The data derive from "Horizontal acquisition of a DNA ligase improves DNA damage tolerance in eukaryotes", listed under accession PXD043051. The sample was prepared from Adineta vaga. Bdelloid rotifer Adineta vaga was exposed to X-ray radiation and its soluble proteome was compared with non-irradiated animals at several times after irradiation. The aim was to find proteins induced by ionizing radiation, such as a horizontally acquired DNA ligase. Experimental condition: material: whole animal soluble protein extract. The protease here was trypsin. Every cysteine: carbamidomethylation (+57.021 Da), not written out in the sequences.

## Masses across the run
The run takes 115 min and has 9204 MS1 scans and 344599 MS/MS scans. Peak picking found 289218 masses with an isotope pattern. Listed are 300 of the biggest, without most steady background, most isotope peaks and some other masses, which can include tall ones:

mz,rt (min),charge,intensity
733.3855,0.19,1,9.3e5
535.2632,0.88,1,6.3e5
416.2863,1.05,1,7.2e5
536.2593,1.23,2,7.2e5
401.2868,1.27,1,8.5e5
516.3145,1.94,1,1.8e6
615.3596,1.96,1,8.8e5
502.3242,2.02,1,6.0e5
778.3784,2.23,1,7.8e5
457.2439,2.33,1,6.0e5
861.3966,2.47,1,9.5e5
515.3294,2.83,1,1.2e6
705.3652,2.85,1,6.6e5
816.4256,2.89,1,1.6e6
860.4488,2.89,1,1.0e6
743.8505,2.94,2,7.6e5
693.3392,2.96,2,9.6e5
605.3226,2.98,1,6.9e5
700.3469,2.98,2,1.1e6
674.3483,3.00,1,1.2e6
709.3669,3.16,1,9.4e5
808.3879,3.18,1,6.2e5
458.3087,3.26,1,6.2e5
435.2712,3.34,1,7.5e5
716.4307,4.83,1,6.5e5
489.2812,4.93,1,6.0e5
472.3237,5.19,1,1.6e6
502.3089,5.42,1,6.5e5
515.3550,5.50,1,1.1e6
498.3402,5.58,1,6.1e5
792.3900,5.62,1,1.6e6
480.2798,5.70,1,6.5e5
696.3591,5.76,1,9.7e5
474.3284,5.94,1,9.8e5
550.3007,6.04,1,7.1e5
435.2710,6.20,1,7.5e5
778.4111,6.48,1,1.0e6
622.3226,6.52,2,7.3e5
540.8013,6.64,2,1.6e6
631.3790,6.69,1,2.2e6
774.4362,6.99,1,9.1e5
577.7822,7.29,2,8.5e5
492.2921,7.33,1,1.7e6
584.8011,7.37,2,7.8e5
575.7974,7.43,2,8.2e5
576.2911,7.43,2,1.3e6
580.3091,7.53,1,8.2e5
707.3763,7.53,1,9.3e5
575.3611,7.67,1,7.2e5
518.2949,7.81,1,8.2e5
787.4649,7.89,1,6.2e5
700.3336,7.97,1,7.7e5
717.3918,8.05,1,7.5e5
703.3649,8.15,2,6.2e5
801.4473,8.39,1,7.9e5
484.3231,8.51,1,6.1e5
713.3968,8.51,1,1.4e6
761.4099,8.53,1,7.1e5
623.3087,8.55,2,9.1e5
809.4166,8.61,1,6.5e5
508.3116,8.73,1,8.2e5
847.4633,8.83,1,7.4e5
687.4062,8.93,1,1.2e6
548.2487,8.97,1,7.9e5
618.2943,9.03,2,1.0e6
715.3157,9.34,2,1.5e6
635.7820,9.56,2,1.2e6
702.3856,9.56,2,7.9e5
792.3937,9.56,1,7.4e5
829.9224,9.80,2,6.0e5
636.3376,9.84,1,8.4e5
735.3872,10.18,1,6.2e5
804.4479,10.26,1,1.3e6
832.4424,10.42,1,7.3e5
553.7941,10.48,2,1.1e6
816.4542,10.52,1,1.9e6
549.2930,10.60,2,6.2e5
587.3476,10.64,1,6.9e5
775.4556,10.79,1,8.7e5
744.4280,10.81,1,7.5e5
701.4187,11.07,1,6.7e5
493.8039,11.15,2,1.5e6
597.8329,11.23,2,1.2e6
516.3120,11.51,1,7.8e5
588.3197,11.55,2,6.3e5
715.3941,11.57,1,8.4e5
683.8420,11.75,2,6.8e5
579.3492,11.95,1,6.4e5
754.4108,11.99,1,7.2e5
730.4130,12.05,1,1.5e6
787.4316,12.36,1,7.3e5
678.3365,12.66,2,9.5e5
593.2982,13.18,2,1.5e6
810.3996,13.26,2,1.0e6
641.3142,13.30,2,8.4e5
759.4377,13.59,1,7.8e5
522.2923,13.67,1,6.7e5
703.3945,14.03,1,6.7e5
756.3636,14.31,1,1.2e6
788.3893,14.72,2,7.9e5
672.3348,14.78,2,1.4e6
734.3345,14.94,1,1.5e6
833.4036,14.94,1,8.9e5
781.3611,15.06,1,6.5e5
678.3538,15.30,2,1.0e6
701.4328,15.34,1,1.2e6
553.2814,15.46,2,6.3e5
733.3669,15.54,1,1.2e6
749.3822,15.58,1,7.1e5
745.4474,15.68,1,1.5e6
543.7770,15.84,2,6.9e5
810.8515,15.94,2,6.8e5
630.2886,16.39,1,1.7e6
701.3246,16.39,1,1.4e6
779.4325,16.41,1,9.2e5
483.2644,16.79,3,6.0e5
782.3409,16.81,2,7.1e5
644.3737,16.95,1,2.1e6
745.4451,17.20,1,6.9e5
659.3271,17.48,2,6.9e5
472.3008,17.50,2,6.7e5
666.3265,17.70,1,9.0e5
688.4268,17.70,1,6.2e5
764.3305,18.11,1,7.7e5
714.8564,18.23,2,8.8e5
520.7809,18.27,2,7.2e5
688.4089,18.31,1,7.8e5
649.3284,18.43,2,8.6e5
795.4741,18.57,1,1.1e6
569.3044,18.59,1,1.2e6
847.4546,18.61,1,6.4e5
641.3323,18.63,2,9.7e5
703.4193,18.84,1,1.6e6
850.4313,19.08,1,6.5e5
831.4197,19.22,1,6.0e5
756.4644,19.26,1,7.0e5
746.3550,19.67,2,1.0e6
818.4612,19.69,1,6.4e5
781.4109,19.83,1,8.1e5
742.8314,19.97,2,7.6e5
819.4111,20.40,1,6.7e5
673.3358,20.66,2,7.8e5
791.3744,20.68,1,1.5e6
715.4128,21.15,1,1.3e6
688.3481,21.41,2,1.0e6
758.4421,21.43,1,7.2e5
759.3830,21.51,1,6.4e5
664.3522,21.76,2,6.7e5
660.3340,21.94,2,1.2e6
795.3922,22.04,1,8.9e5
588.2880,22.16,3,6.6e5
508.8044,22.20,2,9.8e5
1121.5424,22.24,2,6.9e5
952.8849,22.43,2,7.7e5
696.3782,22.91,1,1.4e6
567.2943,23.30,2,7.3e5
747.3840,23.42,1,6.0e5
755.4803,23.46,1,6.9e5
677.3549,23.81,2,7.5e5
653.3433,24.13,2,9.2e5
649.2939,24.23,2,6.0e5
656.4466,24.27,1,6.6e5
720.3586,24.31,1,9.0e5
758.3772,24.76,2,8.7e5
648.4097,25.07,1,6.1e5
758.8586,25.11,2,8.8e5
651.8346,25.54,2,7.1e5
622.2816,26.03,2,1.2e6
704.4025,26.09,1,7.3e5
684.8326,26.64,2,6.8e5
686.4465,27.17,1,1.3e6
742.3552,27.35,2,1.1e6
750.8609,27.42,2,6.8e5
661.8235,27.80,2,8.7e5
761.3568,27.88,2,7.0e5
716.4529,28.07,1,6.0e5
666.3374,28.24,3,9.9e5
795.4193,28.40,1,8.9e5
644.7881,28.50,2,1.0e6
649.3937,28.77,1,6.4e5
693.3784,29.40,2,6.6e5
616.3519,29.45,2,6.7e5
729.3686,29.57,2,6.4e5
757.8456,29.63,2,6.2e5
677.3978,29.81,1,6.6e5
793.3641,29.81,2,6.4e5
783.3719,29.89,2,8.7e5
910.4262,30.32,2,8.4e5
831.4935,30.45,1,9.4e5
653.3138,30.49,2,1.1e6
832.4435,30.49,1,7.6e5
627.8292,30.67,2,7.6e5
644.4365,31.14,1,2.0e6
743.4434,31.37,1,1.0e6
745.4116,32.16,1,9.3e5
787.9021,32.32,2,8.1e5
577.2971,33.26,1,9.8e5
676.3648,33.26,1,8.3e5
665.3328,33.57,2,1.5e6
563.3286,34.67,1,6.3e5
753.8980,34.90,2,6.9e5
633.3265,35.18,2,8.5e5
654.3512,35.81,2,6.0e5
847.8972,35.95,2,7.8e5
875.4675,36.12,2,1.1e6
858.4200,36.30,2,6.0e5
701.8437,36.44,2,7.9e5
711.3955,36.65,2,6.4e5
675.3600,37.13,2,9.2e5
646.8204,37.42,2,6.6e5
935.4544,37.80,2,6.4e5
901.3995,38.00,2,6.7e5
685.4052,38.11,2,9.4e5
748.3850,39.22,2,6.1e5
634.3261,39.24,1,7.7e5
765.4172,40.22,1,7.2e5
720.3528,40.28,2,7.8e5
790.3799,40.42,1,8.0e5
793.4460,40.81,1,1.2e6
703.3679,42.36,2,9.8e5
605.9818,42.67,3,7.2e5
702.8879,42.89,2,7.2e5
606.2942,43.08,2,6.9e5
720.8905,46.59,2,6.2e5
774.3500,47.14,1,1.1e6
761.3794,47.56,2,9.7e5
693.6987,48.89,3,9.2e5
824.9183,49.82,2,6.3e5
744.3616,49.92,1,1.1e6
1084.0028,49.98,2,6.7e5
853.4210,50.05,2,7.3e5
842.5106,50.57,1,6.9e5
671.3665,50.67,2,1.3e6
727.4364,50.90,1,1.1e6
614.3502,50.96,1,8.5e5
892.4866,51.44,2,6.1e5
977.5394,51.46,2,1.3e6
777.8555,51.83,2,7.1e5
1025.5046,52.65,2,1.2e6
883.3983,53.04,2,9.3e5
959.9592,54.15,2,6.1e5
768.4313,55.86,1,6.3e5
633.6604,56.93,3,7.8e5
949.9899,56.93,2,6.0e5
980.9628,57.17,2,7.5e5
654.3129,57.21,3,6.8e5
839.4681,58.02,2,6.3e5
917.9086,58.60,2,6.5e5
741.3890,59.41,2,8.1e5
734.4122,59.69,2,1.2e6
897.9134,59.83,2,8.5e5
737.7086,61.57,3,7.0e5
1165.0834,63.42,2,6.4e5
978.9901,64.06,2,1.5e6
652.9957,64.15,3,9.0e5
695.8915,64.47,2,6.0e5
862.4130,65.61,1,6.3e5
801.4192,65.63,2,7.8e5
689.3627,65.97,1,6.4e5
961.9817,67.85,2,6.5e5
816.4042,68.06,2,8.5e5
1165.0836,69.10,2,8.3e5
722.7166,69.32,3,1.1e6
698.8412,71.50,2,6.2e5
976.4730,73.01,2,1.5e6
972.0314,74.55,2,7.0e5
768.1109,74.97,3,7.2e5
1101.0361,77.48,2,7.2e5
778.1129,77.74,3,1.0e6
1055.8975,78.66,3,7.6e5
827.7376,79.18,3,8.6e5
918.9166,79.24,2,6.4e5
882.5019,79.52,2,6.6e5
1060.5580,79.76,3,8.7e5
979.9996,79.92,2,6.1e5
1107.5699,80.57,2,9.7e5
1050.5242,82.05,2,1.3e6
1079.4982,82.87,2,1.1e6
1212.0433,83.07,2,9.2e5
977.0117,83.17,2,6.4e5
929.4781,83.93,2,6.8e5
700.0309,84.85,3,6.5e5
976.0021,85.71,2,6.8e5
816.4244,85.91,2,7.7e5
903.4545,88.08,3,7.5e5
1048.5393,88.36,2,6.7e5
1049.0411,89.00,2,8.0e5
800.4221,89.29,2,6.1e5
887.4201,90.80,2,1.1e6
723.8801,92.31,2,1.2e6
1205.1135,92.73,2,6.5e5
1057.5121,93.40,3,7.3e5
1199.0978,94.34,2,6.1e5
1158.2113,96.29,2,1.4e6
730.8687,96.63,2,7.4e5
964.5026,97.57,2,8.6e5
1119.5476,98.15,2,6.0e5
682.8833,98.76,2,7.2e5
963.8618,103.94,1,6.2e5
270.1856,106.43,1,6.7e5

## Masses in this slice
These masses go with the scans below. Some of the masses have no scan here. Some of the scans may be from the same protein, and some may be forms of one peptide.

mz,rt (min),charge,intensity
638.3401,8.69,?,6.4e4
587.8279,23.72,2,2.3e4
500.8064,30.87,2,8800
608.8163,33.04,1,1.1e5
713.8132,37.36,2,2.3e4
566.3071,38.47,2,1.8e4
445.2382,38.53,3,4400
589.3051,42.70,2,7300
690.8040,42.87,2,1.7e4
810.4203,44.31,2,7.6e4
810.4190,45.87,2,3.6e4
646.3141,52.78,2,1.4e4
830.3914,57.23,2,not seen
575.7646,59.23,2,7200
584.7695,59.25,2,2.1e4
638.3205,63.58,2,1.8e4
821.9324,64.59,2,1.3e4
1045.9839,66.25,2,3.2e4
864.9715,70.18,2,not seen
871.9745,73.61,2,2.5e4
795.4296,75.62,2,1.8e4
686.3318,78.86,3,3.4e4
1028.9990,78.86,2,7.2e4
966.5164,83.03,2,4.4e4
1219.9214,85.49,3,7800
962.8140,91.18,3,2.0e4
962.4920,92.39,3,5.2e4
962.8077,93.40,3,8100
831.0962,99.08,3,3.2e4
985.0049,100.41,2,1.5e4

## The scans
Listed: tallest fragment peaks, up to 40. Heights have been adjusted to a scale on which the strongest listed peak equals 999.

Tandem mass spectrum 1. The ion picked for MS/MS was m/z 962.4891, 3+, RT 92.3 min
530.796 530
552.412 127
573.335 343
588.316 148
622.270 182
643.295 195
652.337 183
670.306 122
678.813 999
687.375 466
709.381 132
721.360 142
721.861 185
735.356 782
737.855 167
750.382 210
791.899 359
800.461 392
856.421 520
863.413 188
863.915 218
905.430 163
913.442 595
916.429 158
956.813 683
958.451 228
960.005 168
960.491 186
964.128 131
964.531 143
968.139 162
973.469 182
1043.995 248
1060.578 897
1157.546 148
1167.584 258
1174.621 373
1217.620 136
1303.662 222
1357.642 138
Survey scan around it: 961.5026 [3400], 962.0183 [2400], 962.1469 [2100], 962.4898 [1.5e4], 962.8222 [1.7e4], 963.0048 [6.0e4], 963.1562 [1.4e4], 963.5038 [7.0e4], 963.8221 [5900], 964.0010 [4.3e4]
Possible peptides:
1. LGNSDDYAHLAQAILENPYLNGEVIR, 0.90
Source protein: 3-hydroxyacyl-CoA dehydrogenase type-2-like protein (BJG266_LOCUS1187, A0A814RJM6, Adineta steineri)
Peak annotations: 678.813 b13(2+); 1060.578 y9; 735.356 b14(2+); 956.813 precursor-NH3(3+); 913.442 b17(2+); 530.796 y9(2+); 856.421 b16(2+); 687.375 y6; 800.461 y7; 1174.621 y10; 791.899 b15(2+); 573.335 y5; 1303.662 y11; 643.295 b12(2+); 652.337 y11(2+); 670.306 b13-NH3(2+)

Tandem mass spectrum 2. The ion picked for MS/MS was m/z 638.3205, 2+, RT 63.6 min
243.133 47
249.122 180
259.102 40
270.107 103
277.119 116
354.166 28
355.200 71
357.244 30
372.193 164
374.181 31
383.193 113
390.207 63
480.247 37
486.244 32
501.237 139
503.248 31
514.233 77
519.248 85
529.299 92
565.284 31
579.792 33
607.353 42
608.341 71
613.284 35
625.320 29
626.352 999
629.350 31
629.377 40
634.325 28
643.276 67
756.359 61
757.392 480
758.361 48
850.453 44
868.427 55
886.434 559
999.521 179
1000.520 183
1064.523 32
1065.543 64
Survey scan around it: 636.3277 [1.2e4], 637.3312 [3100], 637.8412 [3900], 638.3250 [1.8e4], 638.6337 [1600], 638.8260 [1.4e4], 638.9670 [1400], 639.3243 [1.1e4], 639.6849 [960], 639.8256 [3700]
Possible peptides:
1. EFIEMPGDLPK, 0.99
Source protein: PX domain-containing protein (EDS130_LOCUS9420, A0A813Z6K1, Adineta ricciae)
Peak annotations: 626.352 y6; 886.434 y8; 757.392 y7; 1000.520 y9 M+1; 249.122 a2; 999.521 y9; 372.193 b3-H2O; 501.237 b4-H2O; 277.119 b2; 383.193 int PGDL; 270.107 int PGD; 529.299 y5; 519.248 b4; 608.341 y6-H2O; 390.207 b3; 868.427 y8-H2O; 243.133 int IE; 480.247 int PGDLP; 565.284 y10-NH3(2+)

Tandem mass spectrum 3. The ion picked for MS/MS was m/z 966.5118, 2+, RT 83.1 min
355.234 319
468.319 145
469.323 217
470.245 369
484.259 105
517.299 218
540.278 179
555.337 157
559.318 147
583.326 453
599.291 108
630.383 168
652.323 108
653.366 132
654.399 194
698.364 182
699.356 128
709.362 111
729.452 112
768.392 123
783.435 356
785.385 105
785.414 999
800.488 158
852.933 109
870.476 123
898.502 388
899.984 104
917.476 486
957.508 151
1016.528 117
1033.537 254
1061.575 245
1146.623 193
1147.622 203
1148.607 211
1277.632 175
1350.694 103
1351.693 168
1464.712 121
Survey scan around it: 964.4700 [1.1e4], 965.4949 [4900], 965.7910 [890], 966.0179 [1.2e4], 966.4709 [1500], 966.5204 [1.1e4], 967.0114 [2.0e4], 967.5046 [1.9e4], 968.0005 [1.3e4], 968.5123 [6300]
Possible peptides:
1. ILEIWESYLPEANKIN, 0.90
Source protein: PX domain-containing protein (EDS130_LOCUS9420, A0A813Z6K1, Adineta ricciae)
Peak annotations: 785.414 y7; 898.502 y8; 1061.575 y9; 1148.607 y10; 1147.622 b9; 540.278 int PEANK; 1277.632 y11; 957.508 precursor-H2O(2+); 559.318 y5; 653.366 int PEANKI; 768.392 y7-NH3; 1016.528 b8-H2O

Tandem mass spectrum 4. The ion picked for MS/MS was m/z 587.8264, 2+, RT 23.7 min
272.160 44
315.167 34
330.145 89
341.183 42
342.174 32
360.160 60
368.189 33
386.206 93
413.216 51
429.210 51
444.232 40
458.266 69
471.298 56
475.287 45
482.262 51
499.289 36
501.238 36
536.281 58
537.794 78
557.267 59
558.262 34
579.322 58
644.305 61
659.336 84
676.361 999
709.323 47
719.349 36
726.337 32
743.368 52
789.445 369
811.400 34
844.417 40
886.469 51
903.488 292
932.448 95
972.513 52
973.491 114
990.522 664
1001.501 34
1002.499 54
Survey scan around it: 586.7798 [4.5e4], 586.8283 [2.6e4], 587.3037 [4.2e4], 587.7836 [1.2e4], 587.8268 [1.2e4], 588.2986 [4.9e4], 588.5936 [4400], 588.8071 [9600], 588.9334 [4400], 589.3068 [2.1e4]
Possible peptides:
1. ALSNISNQVTK, 0.99
Source protein: a variant or close relative of PX domain-containing protein (EDS130_LOCUS9420, A0A813Z6K1, Adineta ricciae)
Peak annotations: 676.361 y6; 990.522 y9; 789.445 y7; 903.488 y8; 973.491 y9-NH3; 386.206 b4; 659.336 y6-NH3; 458.266 y4-NH3; 972.513 y9-H2O; 429.210 int NISN; 482.262 b5-NH3; 886.469 y8-NH3; 475.287 y4; 272.160 b3; 499.289 b5; 315.167 int LSN; 811.400 b8-NH3; 368.189 b4-H2O; 342.174 int NQV

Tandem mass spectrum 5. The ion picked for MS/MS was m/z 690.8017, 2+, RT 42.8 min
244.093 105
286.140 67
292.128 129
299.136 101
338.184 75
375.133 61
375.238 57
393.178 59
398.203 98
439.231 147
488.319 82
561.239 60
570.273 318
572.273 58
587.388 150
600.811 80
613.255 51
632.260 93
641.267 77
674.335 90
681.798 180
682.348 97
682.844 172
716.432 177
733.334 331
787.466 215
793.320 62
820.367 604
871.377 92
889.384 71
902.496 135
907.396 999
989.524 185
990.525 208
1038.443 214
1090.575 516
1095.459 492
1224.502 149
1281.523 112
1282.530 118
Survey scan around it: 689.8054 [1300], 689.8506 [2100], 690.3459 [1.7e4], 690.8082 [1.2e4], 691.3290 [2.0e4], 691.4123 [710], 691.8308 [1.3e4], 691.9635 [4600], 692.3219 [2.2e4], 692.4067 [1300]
Possible peptides:
1. VGEGMSSYMTYR, 0.99
Source protein: PX domain-containing protein (EDS130_LOCUS9420, A0A813Z6K1, Adineta ricciae)
Peak annotations: 907.396 y7; 820.367 y6; 1095.459 y9; 733.334 y5; 570.273 y4; 1038.443 y8; 681.798 precursor-H2O(2+); 1224.502 y10; 439.231 y3; 1282.530 y11 M+1; 1281.523 y11; 244.093 int GEG; 632.260 y11-H2O(2+); 641.267 y11(2+); 338.184 y2; 889.384 y7-H2O; 286.140 b3; 793.320 b8-H2O; 375.133 int GEGM; 561.239 b6

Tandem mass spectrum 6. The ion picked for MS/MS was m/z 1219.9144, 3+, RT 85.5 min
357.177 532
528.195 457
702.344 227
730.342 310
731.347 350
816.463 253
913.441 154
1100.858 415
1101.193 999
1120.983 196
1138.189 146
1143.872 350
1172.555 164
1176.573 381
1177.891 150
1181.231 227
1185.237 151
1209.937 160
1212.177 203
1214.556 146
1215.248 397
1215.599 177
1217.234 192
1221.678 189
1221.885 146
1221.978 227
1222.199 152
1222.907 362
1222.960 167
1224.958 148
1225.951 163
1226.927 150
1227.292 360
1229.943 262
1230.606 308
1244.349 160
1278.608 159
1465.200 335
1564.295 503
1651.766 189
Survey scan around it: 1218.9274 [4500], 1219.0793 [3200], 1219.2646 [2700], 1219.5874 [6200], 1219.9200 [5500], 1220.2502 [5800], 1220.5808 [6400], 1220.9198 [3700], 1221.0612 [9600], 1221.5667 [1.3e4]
Possible peptides: unidentified

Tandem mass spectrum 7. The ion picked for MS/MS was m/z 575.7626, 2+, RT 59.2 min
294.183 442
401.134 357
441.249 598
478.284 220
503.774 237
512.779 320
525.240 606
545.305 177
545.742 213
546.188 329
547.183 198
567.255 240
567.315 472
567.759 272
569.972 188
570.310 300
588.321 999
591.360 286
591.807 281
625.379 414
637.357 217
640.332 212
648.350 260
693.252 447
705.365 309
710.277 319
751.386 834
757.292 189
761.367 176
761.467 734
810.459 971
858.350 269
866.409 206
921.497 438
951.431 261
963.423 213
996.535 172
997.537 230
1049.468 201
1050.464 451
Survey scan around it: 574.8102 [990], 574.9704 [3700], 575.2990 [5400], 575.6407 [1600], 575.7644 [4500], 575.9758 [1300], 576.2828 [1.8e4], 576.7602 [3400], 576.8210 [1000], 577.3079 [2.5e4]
Possible peptides:
1. TNS[-18.0106]DYFFFK, 0.65
2. T[-18.0106]NSDYFFFK, 0.20
Source protein: EIF-4F 25 kDa subunit (EDS130_LOCUS12584, A0A814DAX2, Adineta ricciae)
Peak annotations, taking the likeliest candidate: 588.321 y4; 751.386 y5; 525.240 y8(2+); 441.249 y3; 693.252 b6-NH3; 294.183 y2; 546.188 b5-NH3; 710.277 b6; 570.310 y4-H2O; 567.759 precursor-NH3(2+) M+1; 567.255 precursor-NH3(2+); 866.409 y6; 1049.468 y8

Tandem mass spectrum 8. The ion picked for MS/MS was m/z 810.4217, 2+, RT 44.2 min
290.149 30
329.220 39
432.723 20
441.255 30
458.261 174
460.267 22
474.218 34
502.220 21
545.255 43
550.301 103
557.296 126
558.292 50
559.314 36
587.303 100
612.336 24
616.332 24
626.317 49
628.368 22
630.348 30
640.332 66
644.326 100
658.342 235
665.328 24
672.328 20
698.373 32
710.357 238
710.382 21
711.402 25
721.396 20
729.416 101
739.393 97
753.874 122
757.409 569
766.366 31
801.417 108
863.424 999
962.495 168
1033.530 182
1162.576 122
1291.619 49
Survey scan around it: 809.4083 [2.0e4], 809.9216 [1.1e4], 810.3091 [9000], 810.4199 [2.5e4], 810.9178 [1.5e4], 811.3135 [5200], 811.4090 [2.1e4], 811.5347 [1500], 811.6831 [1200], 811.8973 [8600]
Possible peptides: unidentified

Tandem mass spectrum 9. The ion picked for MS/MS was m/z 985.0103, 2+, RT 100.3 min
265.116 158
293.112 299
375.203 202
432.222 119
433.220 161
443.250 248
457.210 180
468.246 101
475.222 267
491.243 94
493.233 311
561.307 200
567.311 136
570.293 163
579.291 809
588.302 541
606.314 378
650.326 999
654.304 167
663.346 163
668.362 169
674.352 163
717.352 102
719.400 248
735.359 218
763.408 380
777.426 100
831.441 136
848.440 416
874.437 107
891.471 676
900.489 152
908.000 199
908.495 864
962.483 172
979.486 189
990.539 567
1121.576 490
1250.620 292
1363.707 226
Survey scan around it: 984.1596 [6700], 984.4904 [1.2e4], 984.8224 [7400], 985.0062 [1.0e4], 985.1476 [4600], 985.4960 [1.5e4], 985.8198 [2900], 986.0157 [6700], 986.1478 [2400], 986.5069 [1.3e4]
Possible peptides:
1. EYISLLEMVQLAFQER, 0.99
Source protein: PX domain-containing protein (EDS130_LOCUS9420, A0A813Z6K1, Adineta ricciae)
Peak annotations: 650.326 y5; 579.291 y4; 891.471 y7; 990.539 y8; 588.302 b5-H2O; 1121.576 y9; 848.440 b7; 763.408 y6; 606.314 b5; 493.233 b4; 293.112 b2; 1250.620 y10; 475.222 b4-H2O; 443.250 int SLLE; 719.400 b6; 1363.707 y11; 979.486 b8; 265.116 a2; 432.222 y3; 874.437 y7-NH3

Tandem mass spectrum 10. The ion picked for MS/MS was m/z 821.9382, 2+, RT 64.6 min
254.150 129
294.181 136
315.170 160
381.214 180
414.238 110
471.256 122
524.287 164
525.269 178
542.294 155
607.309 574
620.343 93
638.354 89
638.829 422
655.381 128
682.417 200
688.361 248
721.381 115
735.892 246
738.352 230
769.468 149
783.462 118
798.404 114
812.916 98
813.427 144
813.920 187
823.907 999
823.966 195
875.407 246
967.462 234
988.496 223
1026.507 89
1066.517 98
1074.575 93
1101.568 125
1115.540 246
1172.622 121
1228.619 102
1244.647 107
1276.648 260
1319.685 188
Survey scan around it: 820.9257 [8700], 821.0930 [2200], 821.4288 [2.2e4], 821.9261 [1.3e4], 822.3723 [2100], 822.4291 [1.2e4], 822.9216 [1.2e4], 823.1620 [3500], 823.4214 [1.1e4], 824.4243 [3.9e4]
Possible peptides:
1. TALNAALIHMPEFSK, 0.99
Source protein: Uncharacterized protein (EDS130_LOCUS14514, A0A815SAX0, Adineta ricciae)
Peak annotations: 607.309 y5; 875.407 y7; 735.892 y13(2+); 738.352 y6; 988.496 y8; 381.214 y3; 525.269 b6-NH3; 524.287 b6-H2O; 542.294 b6; 813.427 precursor-NH3(2+); 655.381 b7; 1101.568 y9; 471.256 b5; 1172.622 y10; 1244.647 b12-H2O; 638.354 b7-NH3

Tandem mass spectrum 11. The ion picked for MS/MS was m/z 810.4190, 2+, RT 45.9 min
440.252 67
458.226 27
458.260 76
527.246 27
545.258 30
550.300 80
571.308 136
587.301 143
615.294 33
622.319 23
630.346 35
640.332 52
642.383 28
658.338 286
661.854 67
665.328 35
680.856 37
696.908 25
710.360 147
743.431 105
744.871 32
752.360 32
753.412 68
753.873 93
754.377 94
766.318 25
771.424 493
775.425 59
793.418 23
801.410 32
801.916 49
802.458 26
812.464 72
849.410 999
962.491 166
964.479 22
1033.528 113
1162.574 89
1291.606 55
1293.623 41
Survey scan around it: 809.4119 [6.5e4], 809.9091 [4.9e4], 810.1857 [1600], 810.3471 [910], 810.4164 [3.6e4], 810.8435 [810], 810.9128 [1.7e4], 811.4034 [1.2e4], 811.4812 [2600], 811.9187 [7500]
Possible peptides:
1. ISKEEAIPSDFIDR, 0.99
Source protein: PX domain-containing protein (EDS130_LOCUS9420, A0A813Z6K1, Adineta ricciae)
Peak annotations: 849.410 y7; 771.424 b7; 658.338 b6; 962.491 y8; 710.360 y12(2+); 587.301 b5; 1033.528 y9; 743.431 a7; 754.377 y13(2+) M+1; 753.873 y13(2+); 1162.574 y10; 550.300 y4; 458.260 b4; 753.412 b7-H2O; 440.252 b4-H2O; 1291.606 y11; 640.332 b6-H2O; 801.916 precursor-H2O(2+) M+1; 665.328 y5; 630.346 a6; 801.410 precursor-H2O(2+); 744.871 y13-H2O(2+); 752.360 y6; 458.226 int KEEA

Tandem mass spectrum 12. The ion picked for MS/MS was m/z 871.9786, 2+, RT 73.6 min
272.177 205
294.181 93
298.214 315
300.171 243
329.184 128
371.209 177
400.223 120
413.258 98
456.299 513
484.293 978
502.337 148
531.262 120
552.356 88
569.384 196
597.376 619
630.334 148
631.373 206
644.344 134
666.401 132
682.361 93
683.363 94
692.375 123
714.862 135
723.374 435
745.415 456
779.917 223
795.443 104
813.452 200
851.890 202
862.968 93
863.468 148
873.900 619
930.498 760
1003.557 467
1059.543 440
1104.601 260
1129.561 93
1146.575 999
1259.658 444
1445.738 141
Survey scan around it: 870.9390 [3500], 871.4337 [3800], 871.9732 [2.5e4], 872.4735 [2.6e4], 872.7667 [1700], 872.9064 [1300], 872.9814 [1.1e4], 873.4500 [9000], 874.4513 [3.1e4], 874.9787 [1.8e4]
Possible peptides:
1. IALWLSEGQNETVIR[+14.0157], 0.60
2. IALWLSEGQNE[+14.0157]TVIR, 0.25
Source protein: EIF-4F 25 kDa subunit (EDS130_LOCUS12584, A0A814DAX2, Adineta ricciae)
Peak annotations, taking the likeliest candidate: 1146.575 y10; 484.293 b4; 930.498 y8; 597.376 b5; 456.299 a4; 745.415 y6; 1259.658 y11; 1059.543 y9; 723.374 y12(2+); 298.214 b3; 300.171 int LW; 779.917 y13(2+); 631.373 y5; 272.177 int LW-CO; 813.452 b7; 569.384 a5; 371.209 int ALW; 630.334 y11(2+); 502.337 y4; 863.468 precursor-NH3(2+); 1445.738 y12; 714.862 y12-NH3(2+); 666.401 b6-H2O; 795.443 b7-H2O; 413.258 int LWL; 1129.561 y10-NH3; 862.968 precursor-H2O(2+)

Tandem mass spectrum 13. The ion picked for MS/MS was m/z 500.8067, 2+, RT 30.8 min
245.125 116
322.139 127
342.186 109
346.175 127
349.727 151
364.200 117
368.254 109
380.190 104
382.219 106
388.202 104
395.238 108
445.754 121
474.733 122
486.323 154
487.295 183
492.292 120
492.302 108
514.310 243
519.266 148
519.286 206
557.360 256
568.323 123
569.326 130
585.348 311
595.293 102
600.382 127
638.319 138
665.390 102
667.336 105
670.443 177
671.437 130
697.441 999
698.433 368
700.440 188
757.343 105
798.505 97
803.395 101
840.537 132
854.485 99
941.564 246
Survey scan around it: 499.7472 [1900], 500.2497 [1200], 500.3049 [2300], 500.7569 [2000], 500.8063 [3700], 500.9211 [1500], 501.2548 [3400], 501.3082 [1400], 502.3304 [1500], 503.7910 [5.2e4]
Possible peptides:
1. RFPLAIQR, 0.80
Source protein: Uncharacterized protein (EDS130_LOCUS14514, A0A815SAX0, Adineta ricciae), if the peptide is right
Peak annotations: 697.441 y6; 698.433 b6; 585.348 b5; 514.310 b4; 487.295 y4; 670.443 a6; 349.727 b6(2+); 600.382 y5; 568.323 b5-NH3; 492.292 precursor-NH3(2+)

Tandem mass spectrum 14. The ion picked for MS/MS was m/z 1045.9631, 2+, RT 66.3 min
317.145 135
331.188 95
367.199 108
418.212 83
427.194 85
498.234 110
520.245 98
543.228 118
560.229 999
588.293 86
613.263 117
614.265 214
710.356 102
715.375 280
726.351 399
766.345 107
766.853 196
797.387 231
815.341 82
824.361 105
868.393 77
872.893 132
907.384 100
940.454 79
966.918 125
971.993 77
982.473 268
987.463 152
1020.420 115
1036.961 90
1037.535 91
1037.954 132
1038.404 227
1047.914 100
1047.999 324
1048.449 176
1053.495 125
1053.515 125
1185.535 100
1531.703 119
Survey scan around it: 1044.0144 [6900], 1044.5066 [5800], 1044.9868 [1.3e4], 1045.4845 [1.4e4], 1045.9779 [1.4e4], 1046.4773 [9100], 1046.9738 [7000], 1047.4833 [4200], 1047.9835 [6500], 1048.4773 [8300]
Possible peptides: no reliable match

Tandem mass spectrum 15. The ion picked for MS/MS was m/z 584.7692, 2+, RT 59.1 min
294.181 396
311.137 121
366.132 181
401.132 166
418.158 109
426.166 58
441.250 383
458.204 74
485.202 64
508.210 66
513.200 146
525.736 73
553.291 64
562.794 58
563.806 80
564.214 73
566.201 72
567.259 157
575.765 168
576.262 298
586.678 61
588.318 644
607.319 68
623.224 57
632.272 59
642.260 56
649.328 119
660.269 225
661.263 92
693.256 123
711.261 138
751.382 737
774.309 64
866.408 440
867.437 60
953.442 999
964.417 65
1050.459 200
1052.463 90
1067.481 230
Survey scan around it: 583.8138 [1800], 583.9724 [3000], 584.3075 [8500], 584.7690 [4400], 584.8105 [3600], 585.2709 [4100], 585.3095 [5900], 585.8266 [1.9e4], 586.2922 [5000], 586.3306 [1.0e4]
Possible peptides:
1. TNSDYFFFK, 0.99
Source protein: EIF-4F 25 kDa subunit (EDS130_LOCUS12584, A0A814DAX2, Adineta ricciae)
Peak annotations: 953.442 y7; 751.382 y5; 588.318 y4; 866.408 y6; 294.181 y2; 441.250 y3; 576.262 precursor-NH3(2+); 1067.481 y8; 1050.459 y8-NH3; 366.132 int SDY; 575.765 precursor-H2O(2+); 401.132 b4-NH3; 513.200 int SDYF; 711.261 b6-NH3; 311.137 int YF; 418.158 b4; 458.204 int YFF; 525.736 y8-NH3(2+); 426.166 int DYF

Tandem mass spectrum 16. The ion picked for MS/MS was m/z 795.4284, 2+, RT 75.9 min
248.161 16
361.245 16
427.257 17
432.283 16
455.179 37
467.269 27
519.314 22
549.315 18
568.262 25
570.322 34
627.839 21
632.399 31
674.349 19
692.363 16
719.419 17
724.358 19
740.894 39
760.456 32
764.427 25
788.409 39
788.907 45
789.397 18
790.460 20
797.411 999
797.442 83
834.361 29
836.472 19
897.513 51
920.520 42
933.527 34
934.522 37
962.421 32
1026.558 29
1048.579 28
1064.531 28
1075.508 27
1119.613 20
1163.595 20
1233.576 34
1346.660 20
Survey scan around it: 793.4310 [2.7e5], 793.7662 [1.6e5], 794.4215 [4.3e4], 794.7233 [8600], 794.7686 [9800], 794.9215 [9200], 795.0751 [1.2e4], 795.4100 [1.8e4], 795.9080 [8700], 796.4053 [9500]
Possible peptides: unknown

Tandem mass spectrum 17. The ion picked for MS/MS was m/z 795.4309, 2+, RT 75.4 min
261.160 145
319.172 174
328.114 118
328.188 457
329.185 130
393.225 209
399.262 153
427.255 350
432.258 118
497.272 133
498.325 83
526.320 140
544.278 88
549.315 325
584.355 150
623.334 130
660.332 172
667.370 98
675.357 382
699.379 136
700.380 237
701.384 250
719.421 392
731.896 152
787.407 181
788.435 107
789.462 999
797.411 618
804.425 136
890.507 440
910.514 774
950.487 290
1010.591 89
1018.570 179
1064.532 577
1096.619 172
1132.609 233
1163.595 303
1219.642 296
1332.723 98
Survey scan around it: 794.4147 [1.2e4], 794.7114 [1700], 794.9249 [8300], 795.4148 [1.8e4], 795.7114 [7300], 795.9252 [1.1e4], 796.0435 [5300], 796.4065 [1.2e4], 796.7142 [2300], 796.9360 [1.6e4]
Possible peptides: no confident match

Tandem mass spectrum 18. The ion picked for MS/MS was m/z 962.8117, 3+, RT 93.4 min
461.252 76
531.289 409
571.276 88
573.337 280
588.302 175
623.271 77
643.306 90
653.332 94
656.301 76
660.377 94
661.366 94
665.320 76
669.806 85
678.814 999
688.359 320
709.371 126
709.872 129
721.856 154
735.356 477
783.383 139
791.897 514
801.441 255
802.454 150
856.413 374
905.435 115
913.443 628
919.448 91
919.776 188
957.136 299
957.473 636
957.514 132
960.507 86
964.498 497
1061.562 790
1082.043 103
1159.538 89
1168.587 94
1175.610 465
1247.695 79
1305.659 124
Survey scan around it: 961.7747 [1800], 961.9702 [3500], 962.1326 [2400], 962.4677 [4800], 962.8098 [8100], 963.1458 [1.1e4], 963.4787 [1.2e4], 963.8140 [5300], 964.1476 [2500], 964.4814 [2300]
Compared with scan 1, this peptide measures about 0.97 Da heavier. Shared peaks include scan 1's b12(2+), b13(2+), b14(2+), b15(2+), b16(2+), b17(2+) and y5. Shifted by that mass, divided by the ion's charge: that scan's y7 to 801.441, y9 to 1061.562, y9(2+) to 531.289, y10 to 1175.610.
Possible peptides:
1. LGNSDDYAHLAQAILENPYLN[+0.9840]GEVIR, 0.90
Source protein: 3-hydroxyacyl-CoA dehydrogenase type-2-like protein (BJG266_LOCUS1187, A0A814RJM6, Adineta steineri)
Peak annotations: 678.814 b13(2+); 1061.562 y9; 957.473 precursor-NH3(3+) M+1; 913.443 b17(2+); 791.897 b15(2+); 964.498 y8; 735.356 b14(2+); 1175.610 y10; 531.289 y9(2+); 856.413 b16(2+); 688.359 y6; 957.136 precursor-NH3(3+); 573.337 y5; 801.441 y7; 588.302 y10(2+); 783.383 b15-NH3(2+); 957.514 y17(2+); 709.872 y12(2+) M+1; 709.371 y12(2+); 643.306 b12(2+); 669.806 b13-H2O(2+)

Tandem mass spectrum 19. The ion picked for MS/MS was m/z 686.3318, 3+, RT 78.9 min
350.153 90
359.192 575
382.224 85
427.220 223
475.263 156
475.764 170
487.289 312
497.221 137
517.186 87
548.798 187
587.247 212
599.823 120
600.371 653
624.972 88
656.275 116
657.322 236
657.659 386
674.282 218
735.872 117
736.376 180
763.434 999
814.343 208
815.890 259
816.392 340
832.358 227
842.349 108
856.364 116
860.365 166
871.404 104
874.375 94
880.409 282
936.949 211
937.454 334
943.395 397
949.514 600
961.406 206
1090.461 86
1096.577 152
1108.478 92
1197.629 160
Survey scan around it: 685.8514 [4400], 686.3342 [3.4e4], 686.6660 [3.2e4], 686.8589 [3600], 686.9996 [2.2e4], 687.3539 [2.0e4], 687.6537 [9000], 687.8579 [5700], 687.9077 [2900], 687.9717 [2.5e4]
Possible peptides:
1. SPLECSWTFWYLKPDK, 0.95
2. PSLECSWTFWYLKPDK, 0.05
Source protein: EIF-4F 25 kDa subunit (EDS130_LOCUS12584, A0A814DAX2, Adineta ricciae)
Peak annotations, taking the likeliest candidate: 763.434 y6; 600.371 y5; 949.514 y7; 359.192 y3; 943.395 b8-H2O; 657.659 y15(3+) M+1; 816.392 y12(2+) M+1; 937.454 y14(2+) M+1; 487.289 y4; 880.409 y13(2+); 815.890 y12(2+); 657.322 y15(3+); 427.220 b4; 674.282 b6; 587.247 b5; 936.949 y14(2+); 961.406 b8; 548.798 y8(2+); 736.376 y11(2+) M+1; 475.764 y7(2+) M+1; 860.365 b7; 1197.629 y9; 475.263 y7(2+); 1096.577 y8; 497.221 int FWY; 735.872 y11(2+); 656.275 b6-H2O; 842.349 b7-H2O; 871.404 y13-H2O(2+); 1108.478 b9; 350.153 int WY; 624.972 y14(3+); 1090.461 b9-H2O; 382.224 y6(2+)

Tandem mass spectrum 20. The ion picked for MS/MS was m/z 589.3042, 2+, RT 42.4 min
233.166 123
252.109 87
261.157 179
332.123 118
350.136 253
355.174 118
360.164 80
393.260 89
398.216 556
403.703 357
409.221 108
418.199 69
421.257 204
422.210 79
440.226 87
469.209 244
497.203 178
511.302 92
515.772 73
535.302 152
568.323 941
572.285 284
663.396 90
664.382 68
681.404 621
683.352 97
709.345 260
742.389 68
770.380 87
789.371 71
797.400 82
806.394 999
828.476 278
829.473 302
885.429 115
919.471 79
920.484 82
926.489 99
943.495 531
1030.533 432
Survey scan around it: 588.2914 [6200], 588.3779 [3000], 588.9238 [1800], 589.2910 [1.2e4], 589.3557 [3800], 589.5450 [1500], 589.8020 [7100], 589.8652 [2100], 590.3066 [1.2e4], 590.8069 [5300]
Possible peptides:
1. FSDFLGLHNK, 0.99
Source protein: PX domain-containing protein (EDS130_LOCUS9420, A0A813Z6K1, Adineta ricciae)
Peak annotations: 568.323 y5; 681.404 y6; 398.216 y3; 943.495 y8; 1030.533 y9; 828.476 y7; 350.136 b3; 469.209 a4; 421.257 int LGLH; 261.157 y2; 497.203 b4; 332.123 b3-H2O; 926.489 y8-NH3; 511.302 y4; 252.109 int HN; 515.772 y9(2+); 664.382 y6-NH3

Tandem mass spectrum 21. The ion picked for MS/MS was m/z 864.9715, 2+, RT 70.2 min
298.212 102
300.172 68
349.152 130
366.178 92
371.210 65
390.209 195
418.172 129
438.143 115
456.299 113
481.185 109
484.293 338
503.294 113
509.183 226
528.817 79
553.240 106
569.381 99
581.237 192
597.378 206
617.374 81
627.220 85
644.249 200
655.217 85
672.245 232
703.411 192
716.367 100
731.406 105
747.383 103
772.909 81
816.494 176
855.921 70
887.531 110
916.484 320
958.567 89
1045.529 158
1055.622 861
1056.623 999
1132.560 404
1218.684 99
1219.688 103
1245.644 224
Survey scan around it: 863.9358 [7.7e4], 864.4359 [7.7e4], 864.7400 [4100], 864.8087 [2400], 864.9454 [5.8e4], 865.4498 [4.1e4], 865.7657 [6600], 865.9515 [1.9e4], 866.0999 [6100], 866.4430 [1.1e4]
Possible peptides:
1. IALWLSEGQNETVIR, 0.99
Source protein: EIF-4F 25 kDa subunit (EDS130_LOCUS12584, A0A814DAX2, Adineta ricciae)
Peak annotations: 1132.560 y10; 484.293 b4; 916.484 y8; 1245.644 y11; 597.378 b5; 1045.529 y9; 456.299 a4; 731.406 y6; 298.212 b3; 716.367 y12(2+); 569.381 a5; 772.909 y13(2+); 371.210 int ALW
Looks chimeric with: YANCYPAALSLIASGR, 2+, precursor 863.94. Ions: 349.152 b3; 390.209 y4; 503.294 y5; 509.183 b4; 672.245 b5; 703.411 y7; 816.494 y8; 887.531 y9; 958.567 y10; 1055.622 y11; 1218.684 y12

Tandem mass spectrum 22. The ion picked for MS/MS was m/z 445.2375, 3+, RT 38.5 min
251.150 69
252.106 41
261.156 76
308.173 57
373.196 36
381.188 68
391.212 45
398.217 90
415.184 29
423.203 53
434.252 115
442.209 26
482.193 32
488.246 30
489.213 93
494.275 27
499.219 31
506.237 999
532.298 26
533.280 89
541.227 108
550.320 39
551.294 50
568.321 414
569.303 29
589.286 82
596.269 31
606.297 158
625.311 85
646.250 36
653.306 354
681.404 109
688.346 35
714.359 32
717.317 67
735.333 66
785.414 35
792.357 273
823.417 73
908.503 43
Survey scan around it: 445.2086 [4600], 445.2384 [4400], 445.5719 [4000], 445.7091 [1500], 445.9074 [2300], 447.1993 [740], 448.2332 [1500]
Compared with scan 20, this peptide measures about 156.10 Da heavier. Shared peaks include scan 20's y2, y3, y5 and y6. Shifted by that mass: scan 20's b3 to 506.237 (b4 here), b4 to 653.306 (b5 here).
Possible peptides:
1. RFSDFLGLHNK, 0.99
Source protein: PX domain-containing protein (EDS130_LOCUS9420, A0A813Z6K1, Adineta ricciae)
Peak annotations: 506.237 b4; 568.321 y5; 653.306 b5; 681.404 y6; 489.213 b4-NH3; 398.217 y3; 625.311 a5; 261.156 y2; 823.417 b7; 251.150 int LH; 381.188 y3-NH3; 308.173 int GLH; 551.294 y5-NH3; 391.212 b3; 373.196 b3-H2O; 494.275 y4-NH3

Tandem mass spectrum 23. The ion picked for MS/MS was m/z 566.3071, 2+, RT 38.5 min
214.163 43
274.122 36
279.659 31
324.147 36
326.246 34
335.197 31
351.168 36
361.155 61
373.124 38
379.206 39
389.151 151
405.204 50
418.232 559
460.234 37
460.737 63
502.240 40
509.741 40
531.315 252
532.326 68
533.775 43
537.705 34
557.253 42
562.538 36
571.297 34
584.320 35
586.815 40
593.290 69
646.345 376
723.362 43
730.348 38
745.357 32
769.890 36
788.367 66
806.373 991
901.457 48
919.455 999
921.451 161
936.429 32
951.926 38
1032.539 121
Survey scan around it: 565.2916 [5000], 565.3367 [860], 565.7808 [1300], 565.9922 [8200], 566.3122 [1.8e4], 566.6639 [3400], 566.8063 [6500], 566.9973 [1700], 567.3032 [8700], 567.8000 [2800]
Possible peptides:
1. VIICDLPSSK, 0.99
Source protein: 3-hydroxyacyl-CoA dehydrogenase type-2-like protein (BJG266_LOCUS1187, A0A814RJM6, Adineta steineri)
Peak annotations: 919.455 y8; 806.373 y7; 418.232 y4; 646.345 y6; 531.315 y5; 389.151 int ICD; 1032.539 y9; 788.367 y7-H2O; 901.457 y8-H2O; 460.234 y8(2+); 274.122 int IC; 326.246 b3

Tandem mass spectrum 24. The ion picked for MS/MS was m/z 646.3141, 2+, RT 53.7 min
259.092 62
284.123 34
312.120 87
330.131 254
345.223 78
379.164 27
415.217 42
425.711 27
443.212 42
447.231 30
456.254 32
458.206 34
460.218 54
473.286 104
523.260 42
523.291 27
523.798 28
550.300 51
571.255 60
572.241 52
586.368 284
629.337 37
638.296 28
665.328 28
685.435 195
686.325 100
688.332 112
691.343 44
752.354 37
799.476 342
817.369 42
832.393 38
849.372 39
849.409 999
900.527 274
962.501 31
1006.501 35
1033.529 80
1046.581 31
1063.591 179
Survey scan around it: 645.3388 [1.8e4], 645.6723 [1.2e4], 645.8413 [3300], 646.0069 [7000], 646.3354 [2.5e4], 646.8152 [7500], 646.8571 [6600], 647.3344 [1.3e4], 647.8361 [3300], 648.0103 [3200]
Relative to scan 11, the neutral mass is about 328.21 Da lighter. The peaks in common include scan 11's y4, y5, y6, y7, y8 and y9. Moved by the same mass: that scan's b5 to 259.092 (b2 here), b6 to 330.131 (b3 here), b7 to 443.212 (b4 here).
Possible peptides:
1. EEAIPSDFIDR, 0.99
Source protein: PX domain-containing protein (EDS130_LOCUS9420, A0A813Z6K1, Adineta ricciae)
Peak annotations: 849.409 y7; 330.131 b3; 312.120 b3-H2O; 1033.529 y9; 259.092 b2; 550.300 y4; 415.217 a4; 443.212 b4; 832.393 y7-NH3; 752.354 y6; 962.501 y8; 665.328 y5
Looks chimeric with: EVYTNVIQGLR, 2+, precursor 646.36. Ions: 345.223 y3; 473.286 y4; 586.368 y5; 685.435 y6; 799.476 y7; 900.527 y8; 1063.591 y9

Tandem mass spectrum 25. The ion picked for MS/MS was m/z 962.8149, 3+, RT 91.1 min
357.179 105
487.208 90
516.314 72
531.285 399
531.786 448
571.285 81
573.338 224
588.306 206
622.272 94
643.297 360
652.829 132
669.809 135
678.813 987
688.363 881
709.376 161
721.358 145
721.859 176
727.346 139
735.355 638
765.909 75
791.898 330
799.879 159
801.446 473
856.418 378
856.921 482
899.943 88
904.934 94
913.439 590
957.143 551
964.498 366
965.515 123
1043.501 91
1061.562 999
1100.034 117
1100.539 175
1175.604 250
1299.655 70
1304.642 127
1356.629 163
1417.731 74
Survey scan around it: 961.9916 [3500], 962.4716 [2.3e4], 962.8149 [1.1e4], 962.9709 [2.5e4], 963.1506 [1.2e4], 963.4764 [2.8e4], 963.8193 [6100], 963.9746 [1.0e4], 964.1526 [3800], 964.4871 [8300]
The same precursor as scan 18, but 2 min earlier. The peaks in common include scan 18's y5, y6, y7, y9, y9(2+), y10, y10(2+) and y12(2+).
Possible peptides:
1. LGNSDDYAHLAQAILENPYLN[+0.9840]GEVIR, 0.90
Source protein: 3-hydroxyacyl-CoA dehydrogenase type-2-like protein (BJG266_LOCUS1187, A0A814RJM6, Adineta steineri)
Peak annotations: 1061.562 y9; 678.813 b13(2+); 688.363 y6; 735.355 b14(2+); 913.439 b17(2+); 957.143 precursor-NH3(3+); 856.921 b16(2+) M+1; 801.446 y7; 531.786 y9(2+) M+1; 531.285 y9(2+); 856.418 b16(2+); 643.297 b12(2+); 791.898 b15(2+); 1175.604 y10; 573.338 y5; 588.306 y10(2+); 1100.539 b20(2+) M+1; 1356.629 b13; 709.376 y12(2+); 669.809 b13-H2O(2+); 652.829 y11(2+); 1304.642 y11; 1100.034 b20(2+); 357.179 int LEN; 904.934 b17-NH3(2+); 1043.501 b19(2+); 765.909 y13(2+); 1417.731 y12; 516.314 y4

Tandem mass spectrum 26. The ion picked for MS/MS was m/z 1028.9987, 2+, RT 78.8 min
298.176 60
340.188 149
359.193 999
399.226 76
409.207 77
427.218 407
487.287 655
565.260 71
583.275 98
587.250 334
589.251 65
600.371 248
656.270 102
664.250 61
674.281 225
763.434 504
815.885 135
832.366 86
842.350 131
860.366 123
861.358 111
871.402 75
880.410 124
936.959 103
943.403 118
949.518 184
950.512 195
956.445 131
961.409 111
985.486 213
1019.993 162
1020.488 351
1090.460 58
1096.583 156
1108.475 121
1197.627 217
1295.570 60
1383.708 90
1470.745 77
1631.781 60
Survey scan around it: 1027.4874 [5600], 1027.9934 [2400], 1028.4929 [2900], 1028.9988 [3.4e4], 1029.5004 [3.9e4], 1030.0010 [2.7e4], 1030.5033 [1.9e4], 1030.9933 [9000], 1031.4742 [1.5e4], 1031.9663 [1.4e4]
Same neutral mass as scan 19, at another charge and at about the same time. Recurring here: scan 19's y5, y6, y7, y8, y9, y12(2+), y13(2+) and y14(2+).
Possible peptides:
1. SPLECSWTFWYLKPDK, 0.99
Source protein: EIF-4F 25 kDa subunit (EDS130_LOCUS12584, A0A814DAX2, Adineta ricciae)
Peak annotations: 359.193 y3; 487.287 y4; 763.434 y6; 427.218 b4; 1020.488 precursor-NH3(2+); 587.250 b5; 600.371 y5; 674.281 b6; 1197.627 y9; 985.486 y15(2+); 949.518 y7; 1019.993 precursor-H2O(2+); 1096.583 y8; 340.188 int PLE; 815.885 y12(2+); 842.350 b7-H2O; 880.410 y13(2+); 860.366 b7; 1108.475 b9; 943.403 b8-H2O; 961.409 b8; 936.959 y14(2+); 656.270 b6-H2O; 1383.708 y10; 832.366 a7; 409.207 b4-H2O; 1470.745 y11; 399.226 a4; 871.402 y13-H2O(2+); 298.176 b3; 1090.460 b9-H2O

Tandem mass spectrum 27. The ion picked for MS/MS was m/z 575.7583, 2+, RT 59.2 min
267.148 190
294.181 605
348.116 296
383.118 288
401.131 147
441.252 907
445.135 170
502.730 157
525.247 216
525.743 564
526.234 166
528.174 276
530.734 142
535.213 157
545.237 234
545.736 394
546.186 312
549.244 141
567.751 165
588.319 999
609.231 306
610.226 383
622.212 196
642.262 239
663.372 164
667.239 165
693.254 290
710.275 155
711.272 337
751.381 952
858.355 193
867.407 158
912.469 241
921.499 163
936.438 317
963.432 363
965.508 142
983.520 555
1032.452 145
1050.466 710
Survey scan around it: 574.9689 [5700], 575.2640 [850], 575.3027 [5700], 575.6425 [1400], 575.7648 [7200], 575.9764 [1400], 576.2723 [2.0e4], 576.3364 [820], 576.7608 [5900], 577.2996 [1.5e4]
Possible peptides:
1. TNS[-18.0106]DYFFFK, 0.40
2. TNSD[-18.0106]YFFFK, 0.30
3. T[-18.0106]NSDYFFFK, 0.20
Source protein: EIF-4F 25 kDa subunit (EDS130_LOCUS12584, A0A814DAX2, Adineta ricciae)
Peak annotations, taking the likeliest candidate: 588.319 y4; 751.381 y5; 441.252 y3; 294.181 y2; 546.186 b5-NH3; 348.116 int S[-18.0106]DY; 693.254 b6-NH3; 383.118 b4-NH3; 525.247 y8(2+); 710.275 b6; 1032.452 y8-NH3

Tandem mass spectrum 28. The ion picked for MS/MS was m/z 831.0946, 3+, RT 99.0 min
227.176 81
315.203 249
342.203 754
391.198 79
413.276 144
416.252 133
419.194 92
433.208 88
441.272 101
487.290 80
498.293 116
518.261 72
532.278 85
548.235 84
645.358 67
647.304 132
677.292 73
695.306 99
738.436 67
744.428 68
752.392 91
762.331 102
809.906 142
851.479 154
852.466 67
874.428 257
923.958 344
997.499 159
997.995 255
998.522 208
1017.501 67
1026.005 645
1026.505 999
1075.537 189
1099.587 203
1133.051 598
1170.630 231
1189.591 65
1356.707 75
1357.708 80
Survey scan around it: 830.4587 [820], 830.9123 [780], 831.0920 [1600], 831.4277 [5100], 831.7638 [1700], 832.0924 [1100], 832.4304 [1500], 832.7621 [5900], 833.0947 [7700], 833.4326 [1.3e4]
Possible peptides:
1. LIDVGFVEDFWATFNHLATPAK, 0.99
Source protein: EIF-4F 25 kDa subunit (EDS130_LOCUS12584, A0A814DAX2, Adineta ricciae)
Peak annotations: 1026.505 y18(2+) M+1; 342.203 b3; 1026.005 y18(2+); 1133.051 y20(2+); 923.958 y16(2+); 874.428 y15(2+); 997.995 y17(2+) M+1; 315.203 y3; 1170.630 y11; 1099.587 y10; 1075.537 y19(2+); 997.499 y17(2+); 851.479 y8; 413.276 a4; 809.906 y14(2+); 416.252 y4; 498.293 b5; 441.272 b4; 419.194 int DVGF; 752.392 y13(2+); 433.208 int GFVE; 227.176 b2; 487.290 y5; 1357.708 y12 M+1; 1356.707 y12; 744.428 b7; 645.358 b6; 1017.501 y18-NH3(2+); 1189.591 y21(2+)

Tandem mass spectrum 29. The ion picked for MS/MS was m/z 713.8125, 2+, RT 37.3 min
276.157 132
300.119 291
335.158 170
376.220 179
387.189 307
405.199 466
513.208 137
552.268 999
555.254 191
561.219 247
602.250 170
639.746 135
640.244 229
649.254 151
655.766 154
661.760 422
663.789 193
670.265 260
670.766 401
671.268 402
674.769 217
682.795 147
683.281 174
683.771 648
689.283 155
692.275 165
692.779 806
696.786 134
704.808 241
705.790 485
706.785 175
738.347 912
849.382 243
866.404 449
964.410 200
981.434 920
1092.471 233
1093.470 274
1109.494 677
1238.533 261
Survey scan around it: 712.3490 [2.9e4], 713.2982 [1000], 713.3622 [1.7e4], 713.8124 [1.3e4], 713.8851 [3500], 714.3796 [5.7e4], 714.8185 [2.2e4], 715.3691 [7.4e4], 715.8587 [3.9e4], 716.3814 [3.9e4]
Possible peptides:
1. TSEQDQWFEEK, 0.99
Source protein: PX domain-containing protein (EDS130_LOCUS9420, A0A813Z6K1, Adineta ricciae)
Peak annotations: 552.268 y4; 981.434 y7; 738.347 y5; 1109.494 y8; 405.199 y3; 866.404 y6; 671.268 b6-H2O; 387.189 y3-H2O; 300.119 b3-H2O; 1093.470 y8-NH3 M+1; 1238.533 y9; 561.219 b5; 849.382 y6-NH3; 704.808 precursor-H2O(2+); 1092.471 y8-NH3; 964.410 y7-NH3; 555.254 y8(2+); 689.283 b6; 276.157 y2

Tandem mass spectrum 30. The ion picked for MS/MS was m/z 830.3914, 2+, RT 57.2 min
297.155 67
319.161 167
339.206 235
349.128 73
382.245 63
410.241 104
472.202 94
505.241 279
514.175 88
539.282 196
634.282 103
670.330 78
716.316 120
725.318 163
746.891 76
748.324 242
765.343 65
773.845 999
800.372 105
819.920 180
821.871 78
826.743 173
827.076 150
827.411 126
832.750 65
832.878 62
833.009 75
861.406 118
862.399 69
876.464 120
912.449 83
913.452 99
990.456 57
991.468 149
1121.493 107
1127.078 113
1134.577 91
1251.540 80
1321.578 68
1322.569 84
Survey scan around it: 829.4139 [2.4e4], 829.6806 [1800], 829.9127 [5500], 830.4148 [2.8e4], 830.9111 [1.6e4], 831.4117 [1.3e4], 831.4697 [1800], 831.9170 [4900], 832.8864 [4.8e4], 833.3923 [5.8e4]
Possible peptides:
1. LPQAEMEINEWDGK, 0.99
Source protein: a variant or close relative of PX domain-containing protein (EDS130_LOCUS9420, A0A813Z6K1, Adineta ricciae)
Peak annotations: 773.845 y13(2+); 505.241 y4; 748.324 y6; 339.206 b3; 539.282 b5; 319.161 y3; 725.318 y12(2+); 716.316 y12-H2O(2+); 861.406 y7; 1121.493 y9; 410.241 b4; 634.282 y5; 912.449 b8; 821.871 precursor-NH3(2+); 670.330 b6; 1321.578 y11; 297.155 int PQA; 382.245 a4; 990.456 y8

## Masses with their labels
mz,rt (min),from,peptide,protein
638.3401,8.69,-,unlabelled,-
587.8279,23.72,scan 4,ALSNISNQVTK,a variant or close relative of PX domain-containing protein (A0A813Z6K1)
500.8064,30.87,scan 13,RFPLAIQR (uncertain),"Uncharacterized protein (A0A815SAX0), if the peptide is right"
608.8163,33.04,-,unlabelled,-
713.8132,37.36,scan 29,TSEQDQWFEEK,PX domain-containing protein (A0A813Z6K1)
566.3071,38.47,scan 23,VIICDLPSSK,3-hydroxyacyl-CoA dehydrogenase type-2-like protein (A0A814RJM6)
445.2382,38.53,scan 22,RFSDFLGLHNK,PX domain-containing protein (A0A813Z6K1)
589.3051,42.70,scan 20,FSDFLGLHNK,PX domain-containing protein (A0A813Z6K1)
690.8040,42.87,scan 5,VGEGMSSYMTYR,PX domain-containing protein (A0A813Z6K1)
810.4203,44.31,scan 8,unlabelled,-
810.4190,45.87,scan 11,ISKEEAIPSDFIDR,PX domain-containing protein (A0A813Z6K1)
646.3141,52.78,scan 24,EEAIPSDFIDR,PX domain-containing protein (A0A813Z6K1)
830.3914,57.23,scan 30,LPQAEMEINEWDGK,a variant or close relative of PX domain-containing protein (A0A813Z6K1)
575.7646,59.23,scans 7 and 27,TNS[-18.0106]DYFFFK (site uncertain),EIF-4F 25 kDa subunit (A0A814DAX2)
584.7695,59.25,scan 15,TNSDYFFFK,EIF-4F 25 kDa subunit (A0A814DAX2)
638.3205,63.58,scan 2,EFIEMPGDLPK,PX domain-containing protein (A0A813Z6K1)
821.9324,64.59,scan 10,TALNAALIHMPEFSK,Uncharacterized protein (A0A815SAX0)
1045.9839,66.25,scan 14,unlabelled,-
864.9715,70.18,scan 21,IALWLSEGQNETVIR,EIF-4F 25 kDa subunit (A0A814DAX2)
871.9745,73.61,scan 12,IALWLSEGQNETVIR[+14.0157] (site uncertain),EIF-4F 25 kDa subunit (A0A814DAX2)
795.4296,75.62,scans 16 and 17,unlabelled,-
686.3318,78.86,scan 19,SPLECSWTFWYLKPDK,EIF-4F 25 kDa subunit (A0A814DAX2)
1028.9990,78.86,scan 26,SPLECSWTFWYLKPDK,EIF-4F 25 kDa subunit (A0A814DAX2)
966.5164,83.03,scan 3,ILEIWESYLPEANKIN,PX domain-containing protein (A0A813Z6K1)
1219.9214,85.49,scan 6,unlabelled,-
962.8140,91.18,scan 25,LGNSDDYAHLAQAILENPYLN[+0.9840]GEVIR,3-hydroxyacyl-CoA dehydrogenase type-2-like protein (A0A814RJM6)
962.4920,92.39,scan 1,LGNSDDYAHLAQAILENPYLNGEVIR,3-hydroxyacyl-CoA dehydrogenase type-2-like protein (A0A814RJM6)
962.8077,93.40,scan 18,LGNSDDYAHLAQAILENPYLN[+0.9840]GEVIR,3-hydroxyacyl-CoA dehydrogenase type-2-like protein (A0A814RJM6)
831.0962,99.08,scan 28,LIDVGFVEDFWATFNHLATPAK,EIF-4F 25 kDa subunit (A0A814DAX2)
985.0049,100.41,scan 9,EYISLLEMVQLAFQER,PX domain-containing protein (A0A813Z6K1)

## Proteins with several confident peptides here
- Scans 1, 18, 23 and 25: 2 peptides of 3-hydroxyacyl-CoA dehydrogenase type-2-like protein (BJG266_LOCUS1187, A0A814RJM6, Adineta steineri). These scans cover residues 30-39 and 271-296 of its 305 residues.
- Scans 2, 3, 4, 5, 9, 11, 20, 22, 24, 29 and 30: 11 peptides of PX domain-containing protein (EDS130_LOCUS9420, A0A813Z6K1, Adineta ricciae) or of its close relatives.
- Scans 7, 12, 15, 19, 21, 26, 27 and 28: 4 peptides of EIF-4F 25 kDa subunit (EDS130_LOCUS12584, A0A814DAX2, Adineta ricciae). These scans cover residues 20-35, 46-67, 73-81 and 153-167 of its 205 residues.